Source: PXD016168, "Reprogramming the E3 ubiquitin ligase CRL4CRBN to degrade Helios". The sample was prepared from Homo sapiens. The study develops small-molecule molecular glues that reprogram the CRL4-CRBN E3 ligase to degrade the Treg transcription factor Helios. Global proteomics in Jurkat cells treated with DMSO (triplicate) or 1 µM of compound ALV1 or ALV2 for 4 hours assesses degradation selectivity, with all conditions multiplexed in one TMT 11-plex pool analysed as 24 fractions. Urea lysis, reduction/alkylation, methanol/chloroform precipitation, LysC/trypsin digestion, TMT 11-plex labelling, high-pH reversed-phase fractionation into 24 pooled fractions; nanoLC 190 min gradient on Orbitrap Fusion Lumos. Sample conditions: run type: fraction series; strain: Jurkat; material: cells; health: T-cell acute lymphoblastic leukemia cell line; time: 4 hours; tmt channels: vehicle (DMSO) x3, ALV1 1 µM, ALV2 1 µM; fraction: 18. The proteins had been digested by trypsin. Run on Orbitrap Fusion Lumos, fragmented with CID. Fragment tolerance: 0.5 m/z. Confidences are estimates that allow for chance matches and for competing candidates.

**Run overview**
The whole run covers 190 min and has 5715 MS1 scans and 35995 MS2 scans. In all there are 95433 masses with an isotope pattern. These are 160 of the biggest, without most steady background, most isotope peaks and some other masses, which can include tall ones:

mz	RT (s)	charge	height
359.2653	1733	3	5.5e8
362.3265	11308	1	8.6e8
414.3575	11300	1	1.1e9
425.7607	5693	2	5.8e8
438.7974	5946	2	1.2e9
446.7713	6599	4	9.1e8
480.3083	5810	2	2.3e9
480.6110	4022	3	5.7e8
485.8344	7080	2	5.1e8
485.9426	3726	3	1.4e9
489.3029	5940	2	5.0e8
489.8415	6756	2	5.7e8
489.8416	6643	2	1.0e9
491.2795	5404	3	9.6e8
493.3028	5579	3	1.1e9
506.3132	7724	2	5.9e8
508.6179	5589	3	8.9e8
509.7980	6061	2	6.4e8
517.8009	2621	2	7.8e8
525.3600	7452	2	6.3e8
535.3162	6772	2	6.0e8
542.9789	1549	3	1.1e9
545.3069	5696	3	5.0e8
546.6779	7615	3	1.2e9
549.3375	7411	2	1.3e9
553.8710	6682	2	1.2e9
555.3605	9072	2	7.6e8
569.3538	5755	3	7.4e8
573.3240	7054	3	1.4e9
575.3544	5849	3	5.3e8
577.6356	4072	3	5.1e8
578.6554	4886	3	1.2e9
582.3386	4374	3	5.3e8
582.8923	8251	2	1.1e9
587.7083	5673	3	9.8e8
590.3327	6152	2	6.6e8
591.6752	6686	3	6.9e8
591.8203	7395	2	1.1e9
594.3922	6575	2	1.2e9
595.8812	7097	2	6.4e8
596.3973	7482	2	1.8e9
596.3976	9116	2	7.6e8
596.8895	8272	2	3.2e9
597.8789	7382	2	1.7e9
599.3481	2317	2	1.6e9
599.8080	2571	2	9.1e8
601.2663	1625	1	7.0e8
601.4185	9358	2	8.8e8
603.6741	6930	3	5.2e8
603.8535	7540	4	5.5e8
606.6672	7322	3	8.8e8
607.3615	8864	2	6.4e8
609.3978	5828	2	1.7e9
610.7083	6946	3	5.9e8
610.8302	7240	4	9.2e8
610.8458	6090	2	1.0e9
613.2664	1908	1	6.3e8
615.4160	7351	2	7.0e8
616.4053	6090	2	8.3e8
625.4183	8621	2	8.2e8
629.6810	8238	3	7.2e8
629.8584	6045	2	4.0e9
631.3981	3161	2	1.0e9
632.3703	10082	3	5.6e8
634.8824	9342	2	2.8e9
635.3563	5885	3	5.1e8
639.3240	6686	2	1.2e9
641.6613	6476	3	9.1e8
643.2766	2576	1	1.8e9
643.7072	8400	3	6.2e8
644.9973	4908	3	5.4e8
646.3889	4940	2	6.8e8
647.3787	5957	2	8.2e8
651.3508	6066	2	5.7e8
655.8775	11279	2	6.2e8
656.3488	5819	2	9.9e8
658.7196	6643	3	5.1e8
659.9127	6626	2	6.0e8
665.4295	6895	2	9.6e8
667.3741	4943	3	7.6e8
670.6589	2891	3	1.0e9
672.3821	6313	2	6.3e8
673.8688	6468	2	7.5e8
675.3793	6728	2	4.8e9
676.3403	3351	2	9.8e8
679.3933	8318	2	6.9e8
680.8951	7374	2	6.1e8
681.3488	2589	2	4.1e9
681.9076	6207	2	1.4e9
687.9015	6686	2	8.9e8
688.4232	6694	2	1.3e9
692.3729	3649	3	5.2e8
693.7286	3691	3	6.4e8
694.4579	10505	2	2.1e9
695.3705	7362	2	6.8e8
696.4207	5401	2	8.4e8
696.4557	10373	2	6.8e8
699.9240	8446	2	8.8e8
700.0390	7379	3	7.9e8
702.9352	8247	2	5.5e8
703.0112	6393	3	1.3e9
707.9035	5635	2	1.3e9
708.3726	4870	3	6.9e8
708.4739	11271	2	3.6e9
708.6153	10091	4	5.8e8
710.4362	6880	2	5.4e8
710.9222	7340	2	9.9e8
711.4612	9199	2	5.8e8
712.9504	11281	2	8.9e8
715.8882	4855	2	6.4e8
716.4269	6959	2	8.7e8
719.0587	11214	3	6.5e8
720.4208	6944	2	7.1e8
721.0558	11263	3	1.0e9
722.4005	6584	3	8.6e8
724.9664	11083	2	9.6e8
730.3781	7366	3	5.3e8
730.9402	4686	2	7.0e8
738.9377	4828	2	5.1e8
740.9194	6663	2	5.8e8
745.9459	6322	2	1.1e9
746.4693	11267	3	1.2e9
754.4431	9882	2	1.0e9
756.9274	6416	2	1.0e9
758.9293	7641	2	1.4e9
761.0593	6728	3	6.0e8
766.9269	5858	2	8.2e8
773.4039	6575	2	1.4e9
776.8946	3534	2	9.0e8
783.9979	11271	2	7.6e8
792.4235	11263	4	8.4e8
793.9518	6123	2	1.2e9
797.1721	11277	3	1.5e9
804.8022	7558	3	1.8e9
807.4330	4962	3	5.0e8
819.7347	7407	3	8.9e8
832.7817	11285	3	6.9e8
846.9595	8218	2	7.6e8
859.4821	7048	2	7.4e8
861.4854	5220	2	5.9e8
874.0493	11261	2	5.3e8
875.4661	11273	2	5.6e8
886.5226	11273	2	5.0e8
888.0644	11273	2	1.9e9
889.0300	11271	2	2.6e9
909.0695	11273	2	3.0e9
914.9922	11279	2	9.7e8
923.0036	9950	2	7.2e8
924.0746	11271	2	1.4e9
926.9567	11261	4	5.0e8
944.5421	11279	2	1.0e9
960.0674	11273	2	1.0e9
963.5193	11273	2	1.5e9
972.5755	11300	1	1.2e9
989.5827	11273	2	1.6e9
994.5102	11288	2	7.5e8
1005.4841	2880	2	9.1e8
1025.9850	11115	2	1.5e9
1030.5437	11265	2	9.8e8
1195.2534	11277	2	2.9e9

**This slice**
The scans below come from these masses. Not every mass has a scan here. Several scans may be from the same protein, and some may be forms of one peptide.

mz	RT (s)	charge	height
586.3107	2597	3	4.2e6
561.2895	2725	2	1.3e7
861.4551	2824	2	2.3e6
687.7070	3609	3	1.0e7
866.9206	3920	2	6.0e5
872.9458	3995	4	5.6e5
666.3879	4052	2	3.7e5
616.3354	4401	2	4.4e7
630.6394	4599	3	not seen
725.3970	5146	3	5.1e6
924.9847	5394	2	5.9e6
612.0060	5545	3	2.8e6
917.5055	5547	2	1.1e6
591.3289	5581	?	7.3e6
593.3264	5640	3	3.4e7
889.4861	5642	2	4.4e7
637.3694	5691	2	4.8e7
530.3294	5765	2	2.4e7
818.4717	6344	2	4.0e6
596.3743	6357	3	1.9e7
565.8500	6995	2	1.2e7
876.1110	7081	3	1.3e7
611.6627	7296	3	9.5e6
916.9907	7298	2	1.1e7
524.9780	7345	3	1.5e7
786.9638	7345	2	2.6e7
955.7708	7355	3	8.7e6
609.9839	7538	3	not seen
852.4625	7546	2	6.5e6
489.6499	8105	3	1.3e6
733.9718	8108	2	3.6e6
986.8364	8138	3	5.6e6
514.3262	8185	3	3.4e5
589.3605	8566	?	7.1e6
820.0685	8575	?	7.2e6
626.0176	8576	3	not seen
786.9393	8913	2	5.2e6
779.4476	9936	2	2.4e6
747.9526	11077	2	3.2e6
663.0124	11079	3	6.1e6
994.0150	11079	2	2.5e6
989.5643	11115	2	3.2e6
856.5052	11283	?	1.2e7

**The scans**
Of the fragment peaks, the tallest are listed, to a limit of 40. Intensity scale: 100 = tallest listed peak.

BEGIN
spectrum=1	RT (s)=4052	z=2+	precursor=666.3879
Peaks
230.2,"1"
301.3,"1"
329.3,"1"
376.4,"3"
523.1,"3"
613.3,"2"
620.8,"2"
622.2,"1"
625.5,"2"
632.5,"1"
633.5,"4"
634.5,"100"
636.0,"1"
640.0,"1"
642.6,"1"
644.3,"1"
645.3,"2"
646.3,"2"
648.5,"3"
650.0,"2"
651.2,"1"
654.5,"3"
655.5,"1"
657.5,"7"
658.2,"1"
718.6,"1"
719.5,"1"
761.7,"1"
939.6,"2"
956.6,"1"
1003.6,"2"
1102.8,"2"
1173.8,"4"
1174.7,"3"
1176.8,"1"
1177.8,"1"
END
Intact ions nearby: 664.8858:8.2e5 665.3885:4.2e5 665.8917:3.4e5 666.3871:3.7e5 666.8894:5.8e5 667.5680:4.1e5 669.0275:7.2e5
Rank 1: (+229.16)-VAAM(+15.99)GALQGLR
Assignment confidence: uncertain
Protein: Unconventional myosin-Ig (MYO1G, B0I1T2), if the peptide is right
Fragment annotation: none

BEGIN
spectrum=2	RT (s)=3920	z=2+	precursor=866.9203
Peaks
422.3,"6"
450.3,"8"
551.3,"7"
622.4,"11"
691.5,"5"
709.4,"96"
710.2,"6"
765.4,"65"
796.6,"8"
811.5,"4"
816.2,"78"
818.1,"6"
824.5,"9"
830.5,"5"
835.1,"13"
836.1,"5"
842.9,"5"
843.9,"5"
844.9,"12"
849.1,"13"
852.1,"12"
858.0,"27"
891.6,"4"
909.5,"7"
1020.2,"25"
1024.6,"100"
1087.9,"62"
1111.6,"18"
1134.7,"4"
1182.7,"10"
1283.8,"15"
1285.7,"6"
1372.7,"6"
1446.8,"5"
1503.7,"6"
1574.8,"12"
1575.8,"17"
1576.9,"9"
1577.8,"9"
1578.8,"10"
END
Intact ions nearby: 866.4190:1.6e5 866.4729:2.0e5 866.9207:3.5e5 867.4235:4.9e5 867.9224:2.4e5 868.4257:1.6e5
Rank 1: (+229.16)-GYTASSLDSSSSWR
Assignment confidence: secure
Protein: Protein TASOR 2 (TASOR2, Q5VWN6)
Fragment annotation: {"a2+": 422.3, "b2+": 450.3, "b3+": 551.3, "y5+ or b4+": 622.4, "y6+ or b5+": 709.4, "b6+": 796.6, "y7+": 824.5, "precursor-H2O++": 858.0, "b7-H2O+": 891.6, "b7+": 909.5, "y9+": 1024.6, "y10+ or b9+": 1111.6, "y11+": 1182.7, "y12+": 1283.8, "b11+": 1285.7, "b12+": 1372.7, "y13+": 1446.8}

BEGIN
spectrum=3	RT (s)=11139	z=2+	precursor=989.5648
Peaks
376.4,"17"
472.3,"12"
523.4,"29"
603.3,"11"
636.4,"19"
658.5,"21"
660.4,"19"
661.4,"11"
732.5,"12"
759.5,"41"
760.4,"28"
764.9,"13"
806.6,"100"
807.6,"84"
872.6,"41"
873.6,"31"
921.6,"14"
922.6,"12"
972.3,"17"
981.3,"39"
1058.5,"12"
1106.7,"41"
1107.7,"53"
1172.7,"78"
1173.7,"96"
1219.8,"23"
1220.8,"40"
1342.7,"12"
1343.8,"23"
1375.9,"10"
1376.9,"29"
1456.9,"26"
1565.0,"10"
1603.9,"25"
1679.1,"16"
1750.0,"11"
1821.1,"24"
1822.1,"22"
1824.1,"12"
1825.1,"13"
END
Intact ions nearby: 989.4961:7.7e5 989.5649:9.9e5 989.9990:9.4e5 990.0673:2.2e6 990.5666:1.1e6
Rank 1: (+229.16)-ANGMGVIGQDGLLFK(+229.16)
Assignment confidence: secure
Protein: Exosome complex component RRP40 (EXOSC3, Q9NQT5)
Fragment annotation: {"y1+": 376.4, "b3+": 472.3, "y2+": 523.4, "b4+": 603.3, "y3+": 636.4, "b5+": 660.4, "b5+ isotope": 661.4, "y4-NH3+": 732.5, "b6+": 759.5, "y5+": 806.6, "b7+": 872.6, "y6+": 921.6, "y8+": 1106.7, "b10+": 1172.7, "y9+": 1219.8, "b12+": 1342.7, "y11+": 1375.9}

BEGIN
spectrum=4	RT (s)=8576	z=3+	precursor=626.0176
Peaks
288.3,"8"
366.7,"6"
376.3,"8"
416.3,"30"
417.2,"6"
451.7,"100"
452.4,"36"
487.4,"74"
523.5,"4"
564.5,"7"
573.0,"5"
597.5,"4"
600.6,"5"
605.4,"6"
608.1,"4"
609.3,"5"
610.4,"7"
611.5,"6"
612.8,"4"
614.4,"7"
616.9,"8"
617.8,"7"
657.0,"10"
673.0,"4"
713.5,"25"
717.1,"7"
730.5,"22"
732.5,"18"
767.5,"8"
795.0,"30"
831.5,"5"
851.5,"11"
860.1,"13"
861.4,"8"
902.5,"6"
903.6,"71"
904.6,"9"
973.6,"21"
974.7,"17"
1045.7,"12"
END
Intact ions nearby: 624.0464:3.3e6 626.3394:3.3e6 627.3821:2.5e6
Rank 1: (+229.16)-ASSQEVAAPELLYLR
Assignment confidence: secure
Protein: Centrosomal protein of 89 kDa (CEP89, Q96ST8)
Fragment annotation: {"y2+": 288.3, "b6++": 416.3, "b7++": 451.7, "b8++": 487.4, "y9++": 523.5, "y4+": 564.5, "y10++": 573.0, "b10++": 600.6, "b11++": 657.0, "b12++": 713.5, "b5+": 732.5, "b13++": 795.0, "b6+": 831.5, "b14++": 851.5, "b7+": 902.5, "y7+": 903.6, "y7+ isotope": 904.6, "b8+": 973.6, "y9+": 1045.7}

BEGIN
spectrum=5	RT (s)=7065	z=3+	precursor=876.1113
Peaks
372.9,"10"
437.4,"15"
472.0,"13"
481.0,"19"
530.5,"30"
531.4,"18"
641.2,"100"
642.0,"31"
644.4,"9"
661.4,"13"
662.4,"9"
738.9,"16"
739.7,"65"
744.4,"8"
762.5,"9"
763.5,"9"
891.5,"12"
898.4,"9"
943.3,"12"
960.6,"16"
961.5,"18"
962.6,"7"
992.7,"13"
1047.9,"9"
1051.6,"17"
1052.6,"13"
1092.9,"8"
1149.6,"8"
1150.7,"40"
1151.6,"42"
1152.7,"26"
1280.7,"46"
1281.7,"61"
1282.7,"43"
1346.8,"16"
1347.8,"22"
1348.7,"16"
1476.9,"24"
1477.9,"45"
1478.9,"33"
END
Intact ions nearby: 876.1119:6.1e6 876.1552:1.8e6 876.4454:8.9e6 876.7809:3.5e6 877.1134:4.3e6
Rank 1: (+229.16)-SVNMTEC(+57.02)VPVPSSEHVAEIVGR
Assignment confidence: probable
Protein: RNA-binding protein MEX3D (MEX3D, Q86XN8) (or a close relative)
Fragment annotation: {"b3+": 530.5, "y12++": 641.2, "y6+": 644.4, "b4+": 661.4, "y14++": 738.9, "b5-H2O+": 744.4, "b5+": 762.5, "b6+": 891.5, "b7+": 1051.6, "b7+ isotope": 1052.6, "b8+": 1150.7, "y12+": 1280.7, "b10+": 1346.8, "y14+": 1476.9}

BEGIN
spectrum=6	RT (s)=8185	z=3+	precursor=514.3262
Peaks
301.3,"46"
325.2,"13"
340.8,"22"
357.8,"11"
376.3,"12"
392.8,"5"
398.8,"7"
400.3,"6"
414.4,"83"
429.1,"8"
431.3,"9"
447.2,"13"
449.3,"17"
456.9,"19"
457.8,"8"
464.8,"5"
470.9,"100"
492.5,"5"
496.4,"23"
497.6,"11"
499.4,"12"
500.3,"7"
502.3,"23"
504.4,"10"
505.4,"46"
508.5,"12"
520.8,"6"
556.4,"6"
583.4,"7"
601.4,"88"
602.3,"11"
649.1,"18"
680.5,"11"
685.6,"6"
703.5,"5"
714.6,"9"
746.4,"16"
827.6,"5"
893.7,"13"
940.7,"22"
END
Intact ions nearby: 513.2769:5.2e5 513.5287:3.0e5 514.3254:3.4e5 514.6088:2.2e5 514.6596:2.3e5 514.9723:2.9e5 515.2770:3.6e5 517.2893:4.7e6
Rank 1: (+229.16)-SNLGLVQRRLR
Assignment confidence: uncertain
Protein: H(+)/Cl(-) exchange transporter 7 (CLCN7, P51798), if the peptide is right
Fragment annotation: {"b5++": 357.8, "y6++": 414.4, "b2+": 431.3, "y7++": 470.9, "y8++": 499.4, "precursor-H2O+++": 508.5, "b4+": 601.4, "b4+ isotope": 602.3, "b5+": 714.6, "y6+": 827.6, "y7+": 940.7}

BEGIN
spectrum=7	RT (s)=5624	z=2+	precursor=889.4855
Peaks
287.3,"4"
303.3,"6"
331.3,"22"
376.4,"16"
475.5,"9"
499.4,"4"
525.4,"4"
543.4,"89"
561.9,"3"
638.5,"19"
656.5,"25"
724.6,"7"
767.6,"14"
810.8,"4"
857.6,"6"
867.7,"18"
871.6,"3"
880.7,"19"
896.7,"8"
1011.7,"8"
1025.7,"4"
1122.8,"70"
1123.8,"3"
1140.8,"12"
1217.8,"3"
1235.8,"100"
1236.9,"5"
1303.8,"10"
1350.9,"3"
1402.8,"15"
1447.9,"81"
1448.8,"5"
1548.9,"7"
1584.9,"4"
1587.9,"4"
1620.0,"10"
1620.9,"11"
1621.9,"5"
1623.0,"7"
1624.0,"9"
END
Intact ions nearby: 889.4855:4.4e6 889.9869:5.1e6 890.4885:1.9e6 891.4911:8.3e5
Rank 1: (+229.16)-TPDLPEEEYVK(+229.16)
Assignment confidence: secure
Protein: Telomeric repeat-binding factor 2-interacting protein 1 (TERF2IP, Q9NYB0)
Fragment annotation: {"a1+": 303.3, "b1+": 331.3, "y1+": 376.4, "y2+": 475.5, "b3-H2O+": 525.4, "b3+": 543.4, "y7++": 561.9, "y3+ or b4-H2O+": 638.5, "b4+": 656.5, "y10++": 724.6, "y4+": 767.6, "precursor-H2O++": 880.7, "y5+": 896.7, "b7+": 1011.7, "y6+": 1025.7, "y7+": 1122.8, "y7+ isotope": 1123.8, "b8+": 1140.8, "y8-H2O+": 1217.8, "y8+": 1235.8, "y8+ isotope": 1236.9, "b9+": 1303.8, "y9+": 1350.9, "b10+": 1402.8, "y10+": 1447.9, "y10+ isotope": 1448.8}

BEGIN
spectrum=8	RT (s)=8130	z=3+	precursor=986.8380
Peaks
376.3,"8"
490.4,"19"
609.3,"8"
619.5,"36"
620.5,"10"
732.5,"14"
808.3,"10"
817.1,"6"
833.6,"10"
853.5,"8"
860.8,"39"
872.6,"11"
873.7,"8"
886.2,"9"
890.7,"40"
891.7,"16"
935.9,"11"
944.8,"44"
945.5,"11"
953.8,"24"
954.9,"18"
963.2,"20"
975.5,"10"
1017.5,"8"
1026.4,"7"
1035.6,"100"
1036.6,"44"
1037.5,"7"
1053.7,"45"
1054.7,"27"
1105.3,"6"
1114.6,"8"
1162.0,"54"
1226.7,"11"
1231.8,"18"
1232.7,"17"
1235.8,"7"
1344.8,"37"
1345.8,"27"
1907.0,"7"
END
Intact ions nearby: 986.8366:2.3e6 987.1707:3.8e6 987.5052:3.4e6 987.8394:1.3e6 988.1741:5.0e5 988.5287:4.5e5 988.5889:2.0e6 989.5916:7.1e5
Rank 1: (+229.16)-TYDGPGSQPVIC(+57.02)QSSVYGTLENK(+229.16)
Assignment confidence: secure
Protein: Protein TASOR 2 (TASOR2, Q5VWN6)
Fragment annotation: {"y1+": 376.3, "y2+": 490.4, "b3+": 609.3, "y3+": 619.5, "y3+ isotope": 620.5, "y4+": 732.5, "y12++ or b13-H2O++": 808.3, "b13++": 817.1, "y5+": 833.6, "b14++": 860.8, "y6-H2O+": 872.6, "y6+": 890.7, "y6+ isotope": 891.7, "b16-H2O++": 944.8, "b16++ or y15-H2O++": 953.8, "b8-H2O+ or y16-H2O++": 1017.5, "b8+": 1035.6, "b8+ isotope": 1036.6, "y7+": 1053.7, "y7+ isotope": 1054.7, "b19-H2O++": 1105.3, "b20-H2O++": 1162.0, "b10+": 1231.8, "b10+ isotope": 1232.7, "b11+": 1344.8, "b11+ isotope": 1345.8, "y15-NH3+": 1907.0}

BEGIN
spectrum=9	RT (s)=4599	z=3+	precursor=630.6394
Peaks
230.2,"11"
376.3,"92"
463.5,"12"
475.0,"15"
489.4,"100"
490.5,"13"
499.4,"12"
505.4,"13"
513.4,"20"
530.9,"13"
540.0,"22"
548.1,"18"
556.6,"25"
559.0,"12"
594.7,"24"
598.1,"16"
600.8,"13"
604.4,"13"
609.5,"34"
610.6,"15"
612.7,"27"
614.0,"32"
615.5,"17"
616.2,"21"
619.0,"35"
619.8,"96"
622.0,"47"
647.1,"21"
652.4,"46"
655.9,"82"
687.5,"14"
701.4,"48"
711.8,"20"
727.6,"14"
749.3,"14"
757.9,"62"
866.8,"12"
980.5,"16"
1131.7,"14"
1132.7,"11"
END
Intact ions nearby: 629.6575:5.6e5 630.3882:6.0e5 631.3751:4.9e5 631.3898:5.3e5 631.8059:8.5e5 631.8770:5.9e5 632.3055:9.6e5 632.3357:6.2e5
Rank 1: (+229.16)-IEDM(+15.99)DDNC(+57.02)YLK(+229.16)
Assignment confidence: probable
Protein: CD48 antigen (CD48, P09326)
Fragment annotation: {"y1+": 376.3, "y2+": 489.4, "y2+ isotope": 490.5, "b7-H2O++": 530.9, "b7++": 540.0, "b8++": 619.8, "y3+": 652.4, "b9++": 701.4, "b10++": 757.9}

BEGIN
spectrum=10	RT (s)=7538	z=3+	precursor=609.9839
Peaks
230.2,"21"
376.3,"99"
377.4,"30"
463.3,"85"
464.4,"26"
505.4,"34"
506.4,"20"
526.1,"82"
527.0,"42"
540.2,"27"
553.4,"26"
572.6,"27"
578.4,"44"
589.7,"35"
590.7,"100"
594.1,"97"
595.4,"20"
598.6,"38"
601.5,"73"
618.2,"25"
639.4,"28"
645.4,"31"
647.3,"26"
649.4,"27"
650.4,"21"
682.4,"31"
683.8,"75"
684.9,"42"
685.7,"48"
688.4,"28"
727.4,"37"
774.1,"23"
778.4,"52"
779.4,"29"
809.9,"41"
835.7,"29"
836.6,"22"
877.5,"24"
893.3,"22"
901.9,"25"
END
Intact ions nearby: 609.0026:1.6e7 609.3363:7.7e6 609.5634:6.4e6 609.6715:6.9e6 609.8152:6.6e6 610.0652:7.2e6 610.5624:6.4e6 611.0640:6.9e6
Rank 1: TYEAALETIQNMSK(+229.16)
Assignment confidence: secure
Protein: 26S proteasome non-ATPase regulatory subunit 11 (PSMD11, O00231)
Fragment annotation: {"y1+": 376.3, "y1+ isotope": 377.4, "y2+": 463.3, "y2+ isotope": 464.4, "y7++": 526.1, "y8++": 590.7, "b11++": 618.2, "y9++": 647.3, "b6+": 649.4, "y10++": 682.4, "b7+": 778.4, "b7+ isotope": 779.4}

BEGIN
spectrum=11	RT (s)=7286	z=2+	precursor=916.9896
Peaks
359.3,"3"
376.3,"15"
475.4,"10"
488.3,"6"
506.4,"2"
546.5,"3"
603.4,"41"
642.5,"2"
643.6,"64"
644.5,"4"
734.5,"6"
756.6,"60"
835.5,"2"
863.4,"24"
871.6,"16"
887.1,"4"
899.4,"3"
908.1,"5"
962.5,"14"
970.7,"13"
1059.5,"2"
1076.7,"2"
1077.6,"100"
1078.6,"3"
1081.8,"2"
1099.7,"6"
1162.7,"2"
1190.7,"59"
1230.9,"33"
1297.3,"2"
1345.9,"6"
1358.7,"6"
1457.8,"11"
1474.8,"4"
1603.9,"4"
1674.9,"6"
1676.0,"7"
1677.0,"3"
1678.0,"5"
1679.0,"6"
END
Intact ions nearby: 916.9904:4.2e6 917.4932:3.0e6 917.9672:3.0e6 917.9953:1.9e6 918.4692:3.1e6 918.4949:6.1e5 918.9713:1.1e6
Rank 1: (+229.16)-EEDMEVDIPAVK(+229.16)
Assignment confidence: secure
Protein: DNA-directed RNA polymerase III subunit RPC4 (POLR3D, P05423)
Fragment annotation: {"b1+": 359.3, "y1+": 376.3, "y2+": 475.4, "b2+": 488.3, "y3+": 546.5, "b3+": 603.4, "y4+": 643.6, "y4+ isotope": 644.5, "b4+": 734.5, "y5+": 756.6, "a5+": 835.5, "b5+": 863.4, "y6+": 871.6, "precursor-H2O++": 908.1, "b6+": 962.5, "y7+": 970.7, "b7-H2O+": 1059.5, "b7+": 1077.6, "b7+ isotope": 1078.6, "y8-H2O+": 1081.8, "y8+": 1099.7, "b8+": 1190.7, "y9+": 1230.9, "y10+": 1345.9, "b10+": 1358.7, "b11+": 1457.8, "y11+": 1474.8}

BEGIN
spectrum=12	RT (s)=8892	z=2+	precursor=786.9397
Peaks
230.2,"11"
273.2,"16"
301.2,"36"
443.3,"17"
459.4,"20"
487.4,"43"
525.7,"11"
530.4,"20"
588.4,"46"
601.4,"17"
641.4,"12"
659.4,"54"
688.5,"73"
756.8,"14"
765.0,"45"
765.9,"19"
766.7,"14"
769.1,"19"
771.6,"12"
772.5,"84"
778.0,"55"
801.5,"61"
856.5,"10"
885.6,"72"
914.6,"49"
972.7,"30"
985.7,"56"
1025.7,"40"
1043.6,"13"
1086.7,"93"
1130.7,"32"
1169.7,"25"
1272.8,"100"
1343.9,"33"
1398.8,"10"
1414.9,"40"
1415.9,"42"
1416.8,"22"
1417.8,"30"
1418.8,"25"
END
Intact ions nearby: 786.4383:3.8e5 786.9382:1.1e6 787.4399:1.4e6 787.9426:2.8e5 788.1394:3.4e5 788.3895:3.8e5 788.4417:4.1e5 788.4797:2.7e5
Rank 1: (+229.16)-AWTALLSASGPGGR
Assignment confidence: secure
Protein: Protein FAM53B (FAM53B, Q14153)
Fragment annotation: {"a1+": 273.2, "b1+ or y7++": 301.2, "y5+": 443.3, "a2+": 459.4, "b2+": 487.4, "y6+": 530.4, "b3+": 588.4, "y7+": 601.4, "b4-H2O+": 641.4, "b4+": 659.4, "y8+": 688.5, "b5+": 772.5, "precursor-H2O++": 778.0, "y9+": 801.5, "b6+": 885.6, "y10+": 914.6, "b7+": 972.7, "y11+": 985.7, "b8-H2O+": 1025.7, "b8+": 1043.6, "y12+": 1086.7, "b9+": 1130.7, "b10-H2O+": 1169.7, "y13+": 1272.8, "b13+": 1398.8}

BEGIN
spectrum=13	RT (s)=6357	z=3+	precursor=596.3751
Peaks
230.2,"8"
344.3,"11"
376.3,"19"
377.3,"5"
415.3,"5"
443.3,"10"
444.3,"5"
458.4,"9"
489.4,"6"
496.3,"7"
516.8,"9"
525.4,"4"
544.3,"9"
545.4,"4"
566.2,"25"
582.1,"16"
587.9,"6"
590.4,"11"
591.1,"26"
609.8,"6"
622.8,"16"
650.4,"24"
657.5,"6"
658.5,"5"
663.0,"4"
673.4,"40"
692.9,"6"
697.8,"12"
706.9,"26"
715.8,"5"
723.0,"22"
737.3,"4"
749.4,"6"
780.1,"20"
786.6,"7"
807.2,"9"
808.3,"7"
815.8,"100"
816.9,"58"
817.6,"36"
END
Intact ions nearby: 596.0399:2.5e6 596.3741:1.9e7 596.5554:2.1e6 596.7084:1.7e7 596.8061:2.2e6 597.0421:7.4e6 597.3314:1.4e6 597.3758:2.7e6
Rank 1: none found

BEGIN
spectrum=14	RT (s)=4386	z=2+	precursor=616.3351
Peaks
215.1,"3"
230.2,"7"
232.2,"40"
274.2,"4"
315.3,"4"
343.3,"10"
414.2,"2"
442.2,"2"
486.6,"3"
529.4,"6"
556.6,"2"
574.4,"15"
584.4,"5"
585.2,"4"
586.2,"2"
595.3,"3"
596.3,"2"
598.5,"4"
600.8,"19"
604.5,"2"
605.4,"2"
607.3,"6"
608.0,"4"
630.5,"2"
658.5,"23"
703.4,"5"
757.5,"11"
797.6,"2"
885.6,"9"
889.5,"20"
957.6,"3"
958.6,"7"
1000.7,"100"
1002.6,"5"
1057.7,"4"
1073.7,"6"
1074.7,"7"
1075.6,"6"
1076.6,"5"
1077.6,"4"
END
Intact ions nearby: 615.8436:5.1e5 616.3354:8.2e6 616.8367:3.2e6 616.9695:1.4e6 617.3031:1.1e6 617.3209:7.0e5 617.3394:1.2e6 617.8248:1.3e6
Rank 1: (+229.16)-LWEVQDGR
Assignment confidence: secure
Protein: UMP-CMP kinase 2, mitochondrial (CMPK2, Q5EBM0)
Fragment annotation: {"y2+": 232.2, "a1+": 315.3, "b1+": 343.3, "b2+": 529.4, "y5+": 574.4, "precursor-H2O++": 607.3, "a3+": 630.5, "b3+": 658.5, "y6+": 703.4, "b4+": 757.5, "b5+": 885.6, "y7+": 889.5, "b6+": 1000.7, "b7+": 1057.7}

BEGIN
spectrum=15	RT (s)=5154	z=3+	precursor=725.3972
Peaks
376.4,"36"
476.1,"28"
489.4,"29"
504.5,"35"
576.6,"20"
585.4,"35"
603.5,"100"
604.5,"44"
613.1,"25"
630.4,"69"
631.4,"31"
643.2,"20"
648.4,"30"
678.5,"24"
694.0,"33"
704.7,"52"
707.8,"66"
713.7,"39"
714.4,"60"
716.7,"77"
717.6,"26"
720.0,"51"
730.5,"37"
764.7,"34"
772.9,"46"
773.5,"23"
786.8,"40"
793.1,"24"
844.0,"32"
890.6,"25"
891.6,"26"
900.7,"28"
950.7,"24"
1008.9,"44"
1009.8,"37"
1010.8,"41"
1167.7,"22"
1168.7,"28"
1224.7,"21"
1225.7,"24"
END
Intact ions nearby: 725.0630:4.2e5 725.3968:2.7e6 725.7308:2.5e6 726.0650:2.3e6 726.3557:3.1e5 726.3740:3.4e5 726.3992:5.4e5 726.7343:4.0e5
Rank 1: (+229.16)-AQSNPYYNGPHLNLK(+229.16)
Assignment confidence: secure
Protein: LIM domain only protein 7 (LMO7, Q8WWI1)
Fragment annotation: {"y1+": 376.4, "y6++": 476.1, "y2+": 489.4, "y7++": 504.5, "y3-H2O+": 585.4, "y3+": 603.5, "y3+ isotope": 604.5, "b9++": 613.1, "b4+": 630.4, "b4+ isotope": 631.4, "y9++": 643.2, "y4+": 716.7, "y4+ isotope": 717.6, "y11++": 772.9, "b12++": 786.8, "b6+": 890.6, "y6+": 950.7, "b8+": 1167.7, "b9+": 1224.7}

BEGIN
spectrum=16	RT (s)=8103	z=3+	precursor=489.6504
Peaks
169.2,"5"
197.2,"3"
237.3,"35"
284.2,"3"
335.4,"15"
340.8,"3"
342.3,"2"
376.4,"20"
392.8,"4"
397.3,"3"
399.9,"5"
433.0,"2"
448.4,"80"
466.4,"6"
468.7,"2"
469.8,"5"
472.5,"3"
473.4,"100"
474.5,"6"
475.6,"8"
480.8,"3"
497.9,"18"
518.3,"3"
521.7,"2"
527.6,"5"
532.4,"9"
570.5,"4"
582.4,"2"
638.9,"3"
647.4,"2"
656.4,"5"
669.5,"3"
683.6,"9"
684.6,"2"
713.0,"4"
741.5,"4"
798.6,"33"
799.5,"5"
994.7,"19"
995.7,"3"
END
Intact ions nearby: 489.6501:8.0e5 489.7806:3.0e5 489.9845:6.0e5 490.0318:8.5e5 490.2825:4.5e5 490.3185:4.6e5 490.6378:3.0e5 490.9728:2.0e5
Rank 1: (+229.16)-LQVLDPVPK(+229.16)
Assignment confidence: secure
Protein: CD48 antigen (CD48, P09326)
Fragment annotation: {"y2++": 237.3, "y4++": 335.4, "b4++": 342.3, "y1+": 376.4, "y5++": 392.8, "b5++": 399.9, "b6++": 448.4, "y2+": 473.4, "y2+ isotope": 474.5, "b7++": 497.9, "b3+": 570.5, "y4+": 669.5, "b4+": 683.6, "b4+ isotope": 684.6, "b5+": 798.6, "b5+ isotope": 799.5, "b7+": 994.7, "b7+ isotope": 995.7}

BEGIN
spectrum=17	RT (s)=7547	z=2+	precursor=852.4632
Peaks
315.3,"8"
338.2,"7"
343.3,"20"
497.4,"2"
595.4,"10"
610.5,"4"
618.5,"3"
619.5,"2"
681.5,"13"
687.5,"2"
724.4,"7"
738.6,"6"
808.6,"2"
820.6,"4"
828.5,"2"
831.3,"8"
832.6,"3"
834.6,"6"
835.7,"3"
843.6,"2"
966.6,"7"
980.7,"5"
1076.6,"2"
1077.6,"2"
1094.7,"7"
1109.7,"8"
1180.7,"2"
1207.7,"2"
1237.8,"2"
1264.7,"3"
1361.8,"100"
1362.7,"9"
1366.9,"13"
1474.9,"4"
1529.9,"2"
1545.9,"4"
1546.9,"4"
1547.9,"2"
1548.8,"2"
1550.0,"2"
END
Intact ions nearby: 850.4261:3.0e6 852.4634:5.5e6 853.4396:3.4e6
Rank 1: (+229.16)-LPGIQLEEAGEYR
Assignment confidence: secure
Protein: Natural cytotoxicity triggering receptor 3 ligand 1 (NCR3LG1, Q68D85)
Fragment annotation: {"a1+": 315.3, "y2+": 338.2, "b1+": 343.3, "b3+": 497.4, "y5+": 595.4, "b4+": 610.5, "y12++": 681.5, "y6+": 724.4, "b5+": 738.6, "b6-NH3+": 834.6, "b6-NH3+ isotope": 835.7, "precursor-H2O++": 843.6, "y8+": 966.6, "b7+": 980.7, "y9-H2O+": 1076.6, "y9-NH3+": 1077.6, "y9+": 1094.7, "b8+": 1109.7, "b9+": 1180.7, "y10+": 1207.7, "b10+": 1237.8, "y11+": 1264.7, "y12+": 1361.8, "y12+ isotope": 1362.7, "b11+": 1366.9, "b12+": 1529.9}

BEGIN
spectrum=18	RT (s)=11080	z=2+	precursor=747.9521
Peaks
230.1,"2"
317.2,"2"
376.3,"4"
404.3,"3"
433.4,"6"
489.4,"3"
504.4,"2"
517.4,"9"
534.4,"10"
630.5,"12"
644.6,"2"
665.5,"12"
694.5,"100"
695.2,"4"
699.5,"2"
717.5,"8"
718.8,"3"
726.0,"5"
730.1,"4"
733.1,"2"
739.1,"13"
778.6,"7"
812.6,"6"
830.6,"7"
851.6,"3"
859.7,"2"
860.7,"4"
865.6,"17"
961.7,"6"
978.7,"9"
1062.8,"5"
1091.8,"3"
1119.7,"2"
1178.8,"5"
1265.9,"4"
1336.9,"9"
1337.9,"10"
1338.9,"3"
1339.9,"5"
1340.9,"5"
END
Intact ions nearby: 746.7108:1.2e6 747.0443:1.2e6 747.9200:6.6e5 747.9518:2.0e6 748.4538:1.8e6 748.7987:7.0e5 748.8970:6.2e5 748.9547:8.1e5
Rank 1: (+229.16)-SSLLSLMTGK(+229.16)
Assignment confidence: secure
Protein: Rab11 family-interacting protein 1 (RAB11FIP1, Q6WKZ4)
Fragment annotation: {"b1+": 317.2, "b2+": 404.3, "y2+": 433.4, "a3+": 489.4, "b3+": 517.4, "y3+": 534.4, "b4+": 630.5, "y4+": 665.5, "b5-H2O+": 699.5, "b5+": 717.5, "precursor-H2O++": 739.1, "y5+": 778.6, "b6-H2O+": 812.6, "b6+": 830.6, "y6+": 865.6, "y7+": 978.7, "b8+": 1062.8, "y8+": 1091.8, "b9+": 1119.7, "y9+": 1178.8}

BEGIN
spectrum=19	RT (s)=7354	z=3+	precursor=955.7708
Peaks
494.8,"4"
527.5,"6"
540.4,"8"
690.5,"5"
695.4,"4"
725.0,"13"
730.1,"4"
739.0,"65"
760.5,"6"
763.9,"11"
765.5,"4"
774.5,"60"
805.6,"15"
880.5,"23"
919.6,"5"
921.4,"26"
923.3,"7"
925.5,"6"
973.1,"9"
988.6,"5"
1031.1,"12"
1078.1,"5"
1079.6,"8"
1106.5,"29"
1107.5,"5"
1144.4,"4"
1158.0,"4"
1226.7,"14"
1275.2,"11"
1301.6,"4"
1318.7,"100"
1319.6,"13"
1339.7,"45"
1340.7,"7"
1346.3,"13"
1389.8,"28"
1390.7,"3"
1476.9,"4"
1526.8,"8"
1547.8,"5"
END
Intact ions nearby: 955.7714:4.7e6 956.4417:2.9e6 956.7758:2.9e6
Rank 1: (+229.16)-SPLYDNC(+57.02)FLHAPDGQPLC(+57.02)TC(+57.02)DR
Assignment confidence: secure
Protein: Exonuclease 3'-5' domain-containing protein 2 (EXD2, Q9NVH0)
Fragment annotation: {"b3+": 527.5, "b7++": 540.4, "b4+": 690.5, "y12++": 695.4, "b10++": 739.0, "y13++": 763.9, "b11-H2O++": 765.5, "b11++": 774.5, "b5+": 805.6, "b13++": 880.5, "b6+": 919.6, "y7+": 921.4, "b15++": 973.1, "y17++": 1031.1, "b17++": 1078.1, "b7+": 1079.6, "y9+": 1106.5, "y9+ isotope": 1107.5, "b8+": 1226.7, "y21++": 1275.2, "y11-NH3+": 1301.6, "y11+": 1318.7, "y11+ isotope": 1319.6, "b9+": 1339.7, "b9+ isotope": 1340.7, "b21++": 1346.3, "y12+": 1389.8, "y12+ isotope": 1390.7, "b10+": 1476.9, "y13+": 1526.8, "b11+": 1547.8}

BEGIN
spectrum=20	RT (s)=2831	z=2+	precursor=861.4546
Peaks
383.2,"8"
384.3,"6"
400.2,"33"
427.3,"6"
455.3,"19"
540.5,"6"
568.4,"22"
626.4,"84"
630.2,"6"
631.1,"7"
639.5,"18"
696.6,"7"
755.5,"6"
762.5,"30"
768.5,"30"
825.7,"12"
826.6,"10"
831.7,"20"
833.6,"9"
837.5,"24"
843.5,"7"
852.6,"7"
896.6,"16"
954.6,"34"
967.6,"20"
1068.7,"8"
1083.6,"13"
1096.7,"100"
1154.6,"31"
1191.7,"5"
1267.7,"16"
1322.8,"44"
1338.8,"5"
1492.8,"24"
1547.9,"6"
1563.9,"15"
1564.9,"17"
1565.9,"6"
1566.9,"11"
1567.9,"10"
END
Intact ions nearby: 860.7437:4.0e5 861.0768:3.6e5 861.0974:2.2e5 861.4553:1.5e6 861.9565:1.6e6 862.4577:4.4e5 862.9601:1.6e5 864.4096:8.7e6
Rank 1: (+229.16)-PGALAEGAAEPEPQR
Assignment confidence: secure
Protein: Telomeric repeat-binding factor 2-interacting protein 1 (TERF2IP, Q9NYB0)
Fragment annotation: {"y3-NH3+": 383.2, "b2+": 384.3, "y3+": 400.2, "a3+": 427.3, "b3+": 455.3, "a4+": 540.5, "b4+": 568.4, "y5+": 626.4, "b5+": 639.5, "y6+": 755.5, "b6+": 768.5, "b7+": 825.7, "precursor-H2O++": 852.6, "b8+": 896.6, "y9+": 954.6, "b9+": 967.6, "a10+": 1068.7, "y10+": 1083.6, "b10+": 1096.7, "y11+": 1154.6, "y12+": 1267.7, "b12+": 1322.8, "y13+": 1338.8, "b14+": 1547.9}

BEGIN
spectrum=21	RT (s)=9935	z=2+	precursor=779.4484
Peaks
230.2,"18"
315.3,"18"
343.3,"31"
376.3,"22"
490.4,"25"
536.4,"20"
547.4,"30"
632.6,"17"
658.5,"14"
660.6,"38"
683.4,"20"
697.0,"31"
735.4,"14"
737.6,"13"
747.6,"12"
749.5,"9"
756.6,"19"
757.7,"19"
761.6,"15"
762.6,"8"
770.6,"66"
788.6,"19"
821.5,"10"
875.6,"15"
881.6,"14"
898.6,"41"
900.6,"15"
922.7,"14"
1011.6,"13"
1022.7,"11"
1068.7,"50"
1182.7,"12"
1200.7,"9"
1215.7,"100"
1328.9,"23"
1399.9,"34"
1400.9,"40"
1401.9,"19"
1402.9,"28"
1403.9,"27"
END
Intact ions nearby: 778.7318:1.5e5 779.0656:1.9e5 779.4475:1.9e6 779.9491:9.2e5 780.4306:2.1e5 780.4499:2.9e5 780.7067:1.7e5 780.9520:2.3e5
Rank 1: (+229.16)-IFGIQSFC(+57.02)K(+229.16)
Assignment confidence: secure
Protein: GrpE protein homolog 2, mitochondrial (GRPEL2, Q8TAA5)
Fragment annotation: {"a1+": 315.3, "b1+": 343.3, "y1+": 376.3, "b2+": 490.4, "y2+": 536.4, "b3+": 547.4, "b4+": 660.6, "y3+": 683.4, "b5+": 788.6, "b6+": 875.6, "y5-NH3+": 881.6, "y5+": 898.6, "y6+": 1011.6, "b7+": 1022.7, "y7+": 1068.7, "b8+": 1182.7, "y8+": 1215.7}

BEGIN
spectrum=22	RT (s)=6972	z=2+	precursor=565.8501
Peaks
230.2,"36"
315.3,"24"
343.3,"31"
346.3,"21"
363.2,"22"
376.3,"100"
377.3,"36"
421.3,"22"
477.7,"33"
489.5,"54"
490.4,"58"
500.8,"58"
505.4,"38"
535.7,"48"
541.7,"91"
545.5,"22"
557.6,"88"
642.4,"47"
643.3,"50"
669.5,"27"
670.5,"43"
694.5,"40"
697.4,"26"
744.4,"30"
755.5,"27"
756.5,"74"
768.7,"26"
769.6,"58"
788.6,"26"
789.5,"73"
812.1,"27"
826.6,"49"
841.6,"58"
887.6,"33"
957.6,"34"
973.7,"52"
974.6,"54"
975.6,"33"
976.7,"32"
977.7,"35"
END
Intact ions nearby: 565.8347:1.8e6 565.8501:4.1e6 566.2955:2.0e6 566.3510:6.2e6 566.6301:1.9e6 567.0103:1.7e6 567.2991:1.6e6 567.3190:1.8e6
Rank 1: (+229.16)-ILNVVGMR
Assignment confidence: probable
Protein: Integrator complex subunit 10 (INTS10, Q9NVR2)
Fragment annotation: {"a1+": 315.3, "b1+": 343.3, "y3+": 363.2, "b4+": 669.5, "b5+": 768.7, "y7+": 788.6}

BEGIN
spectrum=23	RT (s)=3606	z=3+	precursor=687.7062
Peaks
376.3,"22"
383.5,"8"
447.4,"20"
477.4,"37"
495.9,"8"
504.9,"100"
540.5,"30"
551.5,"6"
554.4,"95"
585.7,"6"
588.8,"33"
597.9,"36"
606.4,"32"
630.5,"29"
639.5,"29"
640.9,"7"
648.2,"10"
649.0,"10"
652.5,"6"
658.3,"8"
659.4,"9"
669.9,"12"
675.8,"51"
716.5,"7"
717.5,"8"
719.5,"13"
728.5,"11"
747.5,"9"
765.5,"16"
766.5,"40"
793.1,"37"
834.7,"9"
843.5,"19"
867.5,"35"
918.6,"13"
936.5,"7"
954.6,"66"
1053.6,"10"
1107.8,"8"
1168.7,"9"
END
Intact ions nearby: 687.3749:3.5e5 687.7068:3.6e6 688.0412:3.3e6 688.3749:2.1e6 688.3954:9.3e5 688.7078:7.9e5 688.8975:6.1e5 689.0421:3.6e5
Rank 1: (+229.16)-AIHTLQDVSTC(+57.02)ETK(+229.16)
Assignment confidence: secure
Protein: Protein TASOR 2 (TASOR2, Q5VWN6)
Fragment annotation: {"y1+": 376.3, "b5++": 383.5, "b6++": 447.4, "y2+": 477.4, "b7-H2O++": 495.9, "b7++": 504.9, "b3+": 551.5, "b8++": 554.4, "b9++": 597.9, "y3+": 606.4, "b10-H2O++": 639.5, "b4+": 652.5, "b11-H2O++": 719.5, "b11++": 728.5, "b5+": 765.5, "y4+": 766.5, "b12++": 793.1, "b13-H2O++": 834.7, "b13++": 843.5, "y5+": 867.5, "y6-H2O+": 936.5, "y6+": 954.6, "y7+": 1053.6, "b8+": 1107.8, "y8+": 1168.7}

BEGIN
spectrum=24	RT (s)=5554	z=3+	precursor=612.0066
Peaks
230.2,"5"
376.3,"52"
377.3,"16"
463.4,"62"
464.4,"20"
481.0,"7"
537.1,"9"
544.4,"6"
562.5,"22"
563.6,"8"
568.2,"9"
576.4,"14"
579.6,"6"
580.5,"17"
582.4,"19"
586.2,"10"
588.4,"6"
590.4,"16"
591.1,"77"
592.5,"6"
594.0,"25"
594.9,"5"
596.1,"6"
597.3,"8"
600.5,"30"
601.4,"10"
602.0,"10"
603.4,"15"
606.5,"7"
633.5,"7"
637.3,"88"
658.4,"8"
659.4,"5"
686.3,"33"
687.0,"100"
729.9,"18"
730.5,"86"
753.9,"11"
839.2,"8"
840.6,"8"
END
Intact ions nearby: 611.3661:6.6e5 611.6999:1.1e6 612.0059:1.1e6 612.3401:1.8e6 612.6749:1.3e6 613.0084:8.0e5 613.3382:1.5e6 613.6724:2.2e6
Rank 1: (+229.16)-M(+15.99)PAILDGEEAVSK(+229.16)
Assignment confidence: secure
Protein: Abasic site processing protein HMCES (HMCES, Q96FZ2)
Fragment annotation: {"y1+": 376.3, "y2+": 463.4, "y2+ isotope": 464.4, "b8++": 537.1, "y3-H2O+": 544.4, "y3+": 562.5, "y3+ isotope": 563.6, "b9-H2O++": 592.5, "y4+": 633.5, "b10++": 637.3, "b4+": 658.4, "b11++": 686.3, "b12++ or y12++": 729.9}

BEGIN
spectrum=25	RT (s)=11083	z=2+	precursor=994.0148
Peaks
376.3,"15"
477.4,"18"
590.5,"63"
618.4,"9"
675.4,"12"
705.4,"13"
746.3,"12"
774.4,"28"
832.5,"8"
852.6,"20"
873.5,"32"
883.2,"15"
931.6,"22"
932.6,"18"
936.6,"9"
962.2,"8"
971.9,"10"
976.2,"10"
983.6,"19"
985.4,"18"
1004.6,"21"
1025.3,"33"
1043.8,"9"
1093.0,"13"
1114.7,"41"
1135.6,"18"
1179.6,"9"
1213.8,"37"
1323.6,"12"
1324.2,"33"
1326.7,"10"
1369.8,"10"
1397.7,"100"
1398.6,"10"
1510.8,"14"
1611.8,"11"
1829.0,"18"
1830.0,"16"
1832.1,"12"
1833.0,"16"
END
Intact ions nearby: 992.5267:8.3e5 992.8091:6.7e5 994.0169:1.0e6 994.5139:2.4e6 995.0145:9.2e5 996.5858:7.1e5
Rank 1: (+229.16)-NC(+57.02)NGVVMMFDITK(+229.16)
Assignment confidence: secure
Protein: Rab-like protein 6 (RABL6, Q3YEC7)
Fragment annotation: {"y1+": 376.3, "y2+": 477.4, "y3+": 590.5, "b3+": 618.4, "b4+": 675.4, "y4+": 705.4, "b5+": 774.4, "y5+": 852.6, "b6+": 873.5, "y6+": 983.6, "precursor-H2O++": 985.4, "b7+": 1004.6, "y7+": 1114.7, "b8+": 1135.6, "y8+": 1213.8, "y10+": 1369.8, "b10+": 1397.7, "b10+ isotope": 1398.6, "b11+": 1510.8, "b12+": 1611.8}

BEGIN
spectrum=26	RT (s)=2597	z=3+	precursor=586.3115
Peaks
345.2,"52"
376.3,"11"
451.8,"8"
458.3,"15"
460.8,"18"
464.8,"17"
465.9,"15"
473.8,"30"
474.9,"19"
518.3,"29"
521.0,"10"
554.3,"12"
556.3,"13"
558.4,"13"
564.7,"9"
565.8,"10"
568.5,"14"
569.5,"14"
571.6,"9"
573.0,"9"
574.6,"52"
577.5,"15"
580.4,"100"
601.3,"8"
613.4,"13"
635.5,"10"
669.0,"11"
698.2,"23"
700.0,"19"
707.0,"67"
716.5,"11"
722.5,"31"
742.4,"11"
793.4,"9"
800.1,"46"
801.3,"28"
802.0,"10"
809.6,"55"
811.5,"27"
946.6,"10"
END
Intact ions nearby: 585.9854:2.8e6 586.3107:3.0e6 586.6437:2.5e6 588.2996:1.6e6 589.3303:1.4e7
Rank 1: (+229.16)-DPNGPTHSSTLFVR
Assignment confidence: secure
Protein: Telomeric repeat-binding factor 2-interacting protein 1 (TERF2IP, Q9NYB0)
Fragment annotation: {"b1+": 345.2, "y8++": 473.8, "b8++": 518.3, "b3+": 556.3, "y10++": 573.0, "precursor-H2O+++": 580.4, "y11++": 601.3, "b4+": 613.4, "y5+": 635.5, "b11++": 669.0, "y13++": 707.0, "y6+": 722.5, "b12++": 742.4, "b6-H2O+": 793.4, "y7+": 809.6, "b6+": 811.5, "y8+": 946.6}

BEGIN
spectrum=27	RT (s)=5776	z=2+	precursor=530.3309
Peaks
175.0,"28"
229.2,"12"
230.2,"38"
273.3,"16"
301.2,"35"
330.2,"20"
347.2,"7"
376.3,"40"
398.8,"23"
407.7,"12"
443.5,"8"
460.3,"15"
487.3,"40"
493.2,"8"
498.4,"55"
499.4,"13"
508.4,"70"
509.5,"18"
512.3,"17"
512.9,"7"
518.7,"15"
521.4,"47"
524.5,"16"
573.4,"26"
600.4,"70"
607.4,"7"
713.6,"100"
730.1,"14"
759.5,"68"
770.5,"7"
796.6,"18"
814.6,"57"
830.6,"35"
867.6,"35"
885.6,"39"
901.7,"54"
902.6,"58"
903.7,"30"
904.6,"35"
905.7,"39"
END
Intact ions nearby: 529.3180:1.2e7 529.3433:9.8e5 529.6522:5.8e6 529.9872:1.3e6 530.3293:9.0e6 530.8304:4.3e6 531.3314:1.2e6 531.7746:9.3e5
Rank 1: (+229.16)-AWLITAR
Assignment confidence: secure
Protein: Integrator complex subunit 10 (INTS10, Q9NVR2)
Fragment annotation: {"y1+": 175.0, "y2-NH3+": 229.2, "a1+": 273.3, "b1+": 301.2, "y3-NH3+": 330.2, "y3+": 347.2, "y4+": 460.3, "b2+": 487.3, "precursor-H2O++": 521.4, "y5+": 573.4, "b3+": 600.4, "b4+": 713.6, "y6+": 759.5, "b5+": 814.6, "b6-H2O+": 867.6, "b6+": 885.6}

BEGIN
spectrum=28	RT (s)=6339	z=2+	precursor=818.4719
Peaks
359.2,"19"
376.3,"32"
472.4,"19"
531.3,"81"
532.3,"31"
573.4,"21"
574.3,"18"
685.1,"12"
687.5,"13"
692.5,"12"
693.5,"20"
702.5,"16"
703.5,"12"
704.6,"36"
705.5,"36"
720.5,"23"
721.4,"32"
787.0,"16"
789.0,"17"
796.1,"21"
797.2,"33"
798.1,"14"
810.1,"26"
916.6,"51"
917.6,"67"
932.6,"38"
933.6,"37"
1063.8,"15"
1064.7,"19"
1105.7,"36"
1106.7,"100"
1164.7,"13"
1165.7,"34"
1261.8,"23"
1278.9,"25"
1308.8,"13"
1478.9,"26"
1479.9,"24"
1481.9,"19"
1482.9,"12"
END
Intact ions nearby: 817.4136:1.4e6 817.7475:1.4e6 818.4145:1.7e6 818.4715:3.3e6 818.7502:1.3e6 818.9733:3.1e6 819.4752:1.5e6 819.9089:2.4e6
Rank 1: (+229.16)-EITFPDQTVK(+229.16)
Assignment confidence: secure
Protein: Centrosomal P4.1-associated protein (CPAP, Q9HC77)
Fragment annotation: {"b1+": 359.2, "y1+": 376.3, "b2+": 472.4, "b3+": 573.4, "y4-NH3+": 687.5, "a4+": 692.5, "b4-H2O+": 702.5, "y4+": 704.6, "b4+": 720.5, "y6+": 916.6, "b6+": 932.6, "y7+": 1063.8, "y8+": 1164.7}

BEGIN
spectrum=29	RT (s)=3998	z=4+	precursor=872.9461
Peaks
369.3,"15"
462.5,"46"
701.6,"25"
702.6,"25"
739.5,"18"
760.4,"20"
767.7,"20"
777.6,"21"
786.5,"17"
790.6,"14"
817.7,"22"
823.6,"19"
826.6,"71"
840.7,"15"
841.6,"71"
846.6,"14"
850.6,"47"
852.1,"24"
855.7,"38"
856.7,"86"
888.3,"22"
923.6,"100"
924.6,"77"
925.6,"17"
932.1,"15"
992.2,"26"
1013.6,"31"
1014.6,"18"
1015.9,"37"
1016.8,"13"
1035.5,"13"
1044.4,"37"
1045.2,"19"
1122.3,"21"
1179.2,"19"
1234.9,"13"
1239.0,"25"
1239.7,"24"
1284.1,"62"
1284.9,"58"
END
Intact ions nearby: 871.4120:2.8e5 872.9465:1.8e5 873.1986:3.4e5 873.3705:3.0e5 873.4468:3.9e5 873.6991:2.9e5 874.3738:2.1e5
Rank 1: (+229.16)-GTEPSPGGTPQPSRPVSPAGPPEGVPEEAQPPR
Assignment confidence: probable
Protein: B-cell CLL/lymphoma 7 protein family member C (BCL7C, Q8WUZ0)
Fragment annotation: {"y3+": 369.3, "y8++": 462.5, "b5+": 701.6, "y7+": 826.6, "b7+": 855.7, "b16++": 888.3, "y8+": 923.6, "b9+": 1013.6, "b9+ isotope": 1014.6, "b19++": 1015.9, "b20++": 1044.4, "y24++": 1239.0, "b25++": 1284.1}

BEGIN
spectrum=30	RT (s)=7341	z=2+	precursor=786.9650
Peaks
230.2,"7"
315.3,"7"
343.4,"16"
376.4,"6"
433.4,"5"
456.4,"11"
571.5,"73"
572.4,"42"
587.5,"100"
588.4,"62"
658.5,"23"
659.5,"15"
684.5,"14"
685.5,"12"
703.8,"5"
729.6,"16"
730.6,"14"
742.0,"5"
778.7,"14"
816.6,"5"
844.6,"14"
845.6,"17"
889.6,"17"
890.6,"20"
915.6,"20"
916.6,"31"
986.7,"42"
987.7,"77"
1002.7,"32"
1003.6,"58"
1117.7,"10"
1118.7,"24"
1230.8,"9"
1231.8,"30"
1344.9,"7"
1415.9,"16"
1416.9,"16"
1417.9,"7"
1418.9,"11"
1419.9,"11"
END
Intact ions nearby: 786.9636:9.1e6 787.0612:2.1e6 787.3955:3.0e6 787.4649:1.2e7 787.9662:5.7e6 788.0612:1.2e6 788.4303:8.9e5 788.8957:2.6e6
Rank 1: (+229.16)-ILDLC(+57.02)AAPGGK(+229.16)
Assignment confidence: secure
Protein: tRNA (cytosine(72)-C(5))-methyltransferase NSUN6 (NSUN6, Q8TEA1)
Fragment annotation: {"a1+": 315.3, "b1+": 343.4, "y1+": 376.4, "y2+": 433.4, "b2+": 456.4, "b3+": 571.5, "y4+": 587.5, "y5+": 658.5, "b4+": 684.5, "y6+": 729.6, "a5+": 816.6, "b5+": 844.6, "y7+": 889.6, "b6+": 915.6, "b7+": 986.7, "y8+": 1002.7, "y9+": 1117.7, "y10+": 1230.8}

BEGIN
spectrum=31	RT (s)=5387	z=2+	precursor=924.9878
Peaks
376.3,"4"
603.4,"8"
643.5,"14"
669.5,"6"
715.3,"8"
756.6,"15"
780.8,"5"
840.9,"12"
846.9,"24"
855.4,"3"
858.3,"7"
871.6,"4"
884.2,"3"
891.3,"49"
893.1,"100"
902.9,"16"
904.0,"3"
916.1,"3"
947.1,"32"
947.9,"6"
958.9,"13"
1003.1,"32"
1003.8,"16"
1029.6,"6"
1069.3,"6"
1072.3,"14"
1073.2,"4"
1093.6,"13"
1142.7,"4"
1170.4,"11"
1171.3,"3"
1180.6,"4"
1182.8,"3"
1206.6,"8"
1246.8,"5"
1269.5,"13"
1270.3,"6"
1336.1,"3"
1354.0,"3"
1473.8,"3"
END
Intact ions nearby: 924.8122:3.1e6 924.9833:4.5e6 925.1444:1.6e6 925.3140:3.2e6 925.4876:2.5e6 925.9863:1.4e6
Relative to scan 11, the neutral mass is about 16.00 Da heavier. Shared peaks include scan 11's b3+, y1+, y4+, y5+ and y6+. Shifted by that mass: scan 11's b7+ to 1093.6, b8+ to 1206.6, y9+ to 1246.8.
Rank 1: (+229.16)-EEDM(+15.99)EVDIPAVK(+229.16)
Assignment confidence: probable
Protein: DNA-directed RNA polymerase III subunit RPC4 (POLR3D, P05423)
Fragment annotation: {"y1+": 376.3, "b3+": 603.4, "y4+": 643.5, "y5+": 756.6, "y6+": 871.6, "precursor-H2O++": 916.1, "b7+": 1093.6, "b8+": 1206.6, "y9+": 1246.8}

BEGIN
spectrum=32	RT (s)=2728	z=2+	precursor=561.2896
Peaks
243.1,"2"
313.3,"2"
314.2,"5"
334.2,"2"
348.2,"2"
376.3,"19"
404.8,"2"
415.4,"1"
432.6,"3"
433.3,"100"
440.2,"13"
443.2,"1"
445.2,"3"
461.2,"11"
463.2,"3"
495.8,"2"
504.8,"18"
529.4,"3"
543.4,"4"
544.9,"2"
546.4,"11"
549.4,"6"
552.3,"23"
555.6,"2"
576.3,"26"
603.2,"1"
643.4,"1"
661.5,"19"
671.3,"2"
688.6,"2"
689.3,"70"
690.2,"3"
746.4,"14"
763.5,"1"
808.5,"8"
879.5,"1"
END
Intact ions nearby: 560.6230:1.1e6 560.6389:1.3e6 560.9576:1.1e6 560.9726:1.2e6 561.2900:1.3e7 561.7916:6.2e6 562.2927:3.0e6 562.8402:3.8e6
Rank 1: (+42.01)-AEAM(+15.99)DLGK(+229.16)
Assignment confidence: secure
Protein: Telomeric repeat-binding factor 2-interacting protein 1 (TERF2IP, Q9NYB0)
Fragment annotation: {"b2+": 243.1, "b3+": 314.2, "y1+": 376.3, "y5++": 404.8, "y2-H2O+": 415.4, "y2+": 433.3, "y6++": 440.2, "b4-H2O+": 443.2, "b4+": 461.2, "y7-H2O++": 495.8, "y7++": 504.8, "y3-NH3+": 529.4, "y3+": 546.4, "precursor-H2O++": 552.3, "b5+": 576.3, "y4-H2O+": 643.4, "y4+": 661.5, "b6-H2O+": 671.3, "b6+": 689.3, "b6+ isotope": 690.2, "b7+": 746.4, "y5+": 808.5}

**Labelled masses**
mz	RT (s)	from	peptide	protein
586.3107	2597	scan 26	(+229.16)-DPNGPTHSSTLFVR	TERF2IP
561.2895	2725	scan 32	(+42.01)-AEAM(+15.99)DLGK(+229.16)	TERF2IP
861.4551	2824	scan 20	(+229.16)-PGALAEGAAEPEPQR	TERF2IP
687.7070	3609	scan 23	(+229.16)-AIHTLQDVSTC(+57.02)ETK(+229.16)	TASOR2
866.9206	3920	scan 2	(+229.16)-GYTASSLDSSSSWR	TASOR2
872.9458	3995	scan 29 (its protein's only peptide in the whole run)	(+229.16)-GTEPSPGGTPQPSRPVSPAGPPEGVPEEAQPPR	BCL7C (rests on one peptide)
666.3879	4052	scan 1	(+229.16)-VAAM(+15.99)GALQGLR (uncertain)	MYO1G, if the peptide is right
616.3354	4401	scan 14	(+229.16)-LWEVQDGR	CMPK2
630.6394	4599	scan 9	(+229.16)-IEDM(+15.99)DDNC(+57.02)YLK(+229.16)	CD48
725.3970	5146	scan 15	(+229.16)-AQSNPYYNGPHLNLK(+229.16)	LMO7
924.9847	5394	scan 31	(+229.16)-EEDM(+15.99)EVDIPAVK(+229.16)	POLR3D
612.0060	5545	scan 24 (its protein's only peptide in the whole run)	(+229.16)-M(+15.99)PAILDGEEAVSK(+229.16)	HMCES (rests on one peptide)
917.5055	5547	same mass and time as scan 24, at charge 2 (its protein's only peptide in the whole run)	(+229.16)-M(+15.99)PAILDGEEAVSK(+229.16)	HMCES (rests on one peptide)
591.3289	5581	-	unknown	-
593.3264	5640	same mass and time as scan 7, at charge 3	(+229.16)-TPDLPEEEYVK(+229.16)	TERF2IP
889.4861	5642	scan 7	(+229.16)-TPDLPEEEYVK(+229.16)	TERF2IP
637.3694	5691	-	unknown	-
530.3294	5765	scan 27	(+229.16)-AWLITAR	INTS10
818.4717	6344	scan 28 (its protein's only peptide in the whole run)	(+229.16)-EITFPDQTVK(+229.16)	CPAP (rests on one peptide)
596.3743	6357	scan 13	unknown	-
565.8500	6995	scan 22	(+229.16)-ILNVVGMR	INTS10
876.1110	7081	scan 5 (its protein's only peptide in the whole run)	(+229.16)-SVNMTEC(+57.02)VPVPSSEHVAEIVGR	MEX3D (or a close relative) (rests on one peptide)
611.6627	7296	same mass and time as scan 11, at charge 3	(+229.16)-EEDMEVDIPAVK(+229.16)	POLR3D
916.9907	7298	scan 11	(+229.16)-EEDMEVDIPAVK(+229.16)	POLR3D
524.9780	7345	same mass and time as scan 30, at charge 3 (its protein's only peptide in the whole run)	(+229.16)-ILDLC(+57.02)AAPGGK(+229.16)	NSUN6 (rests on one peptide)
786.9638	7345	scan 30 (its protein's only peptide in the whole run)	(+229.16)-ILDLC(+57.02)AAPGGK(+229.16)	NSUN6 (rests on one peptide)
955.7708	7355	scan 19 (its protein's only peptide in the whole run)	(+229.16)-SPLYDNC(+57.02)FLHAPDGQPLC(+57.02)TC(+57.02)DR	EXD2 (rests on one peptide)
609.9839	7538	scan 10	TYEAALETIQNMSK(+229.16)	PSMD11
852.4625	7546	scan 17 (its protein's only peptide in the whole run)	(+229.16)-LPGIQLEEAGEYR	NCR3LG1 (rests on one peptide)
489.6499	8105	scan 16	(+229.16)-LQVLDPVPK(+229.16)	CD48
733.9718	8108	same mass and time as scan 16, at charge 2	(+229.16)-LQVLDPVPK(+229.16)	CD48
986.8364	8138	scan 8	(+229.16)-TYDGPGSQPVIC(+57.02)QSSVYGTLENK(+229.16)	TASOR2
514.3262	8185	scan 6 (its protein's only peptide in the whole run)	(+229.16)-SNLGLVQRRLR (only a guess)	CLCN7, if the peptide is right (rests on one peptide)
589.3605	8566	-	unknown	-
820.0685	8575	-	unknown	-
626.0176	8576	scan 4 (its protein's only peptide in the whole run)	(+229.16)-ASSQEVAAPELLYLR	CEP89 (rests on one peptide)
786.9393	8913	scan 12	(+229.16)-AWTALLSASGPGGR	FAM53B
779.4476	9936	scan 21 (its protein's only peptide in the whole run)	(+229.16)-IFGIQSFC(+57.02)K(+229.16)	GRPEL2 (rests on one peptide)
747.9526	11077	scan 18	(+229.16)-SSLLSLMTGK(+229.16)	RAB11FIP1
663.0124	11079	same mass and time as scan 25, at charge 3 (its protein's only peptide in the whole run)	(+229.16)-NC(+57.02)NGVVMMFDITK(+229.16)	RABL6 (rests on one peptide)
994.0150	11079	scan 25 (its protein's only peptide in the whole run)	(+229.16)-NC(+57.02)NGVVMMFDITK(+229.16)	RABL6 (rests on one peptide)
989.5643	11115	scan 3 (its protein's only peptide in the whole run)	(+229.16)-ANGMGVIGQDGLLFK(+229.16)	EXOSC3 (rests on one peptide)
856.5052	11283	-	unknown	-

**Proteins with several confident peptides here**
- Scans 2, 8 and 23: 3 peptides of Protein TASOR 2 (TASOR2, Q5VWN6). These scans cover residues 980-1002, 1729-1742 and 2057-2070 of its 2430 residues.
- Scans 7, 20, 26 and 32: 4 peptides of Telomeric repeat-binding factor 2-interacting protein 1 (TERF2IP, Q9NYB0). These scans cover residues 2-23, 115-129 and 230-240 of its 399 residues.
- Scans 9 and 16: 2 peptides of CD48 antigen (CD48, P09326). These scans cover residues 125-133 and 141-151 of its 243 residues.
- Scans 22 and 27: 2 peptides of Integrator complex subunit 10 (INTS10, Q9NVR2). These scans cover residues 27-33 and 262-269 of its 710 residues.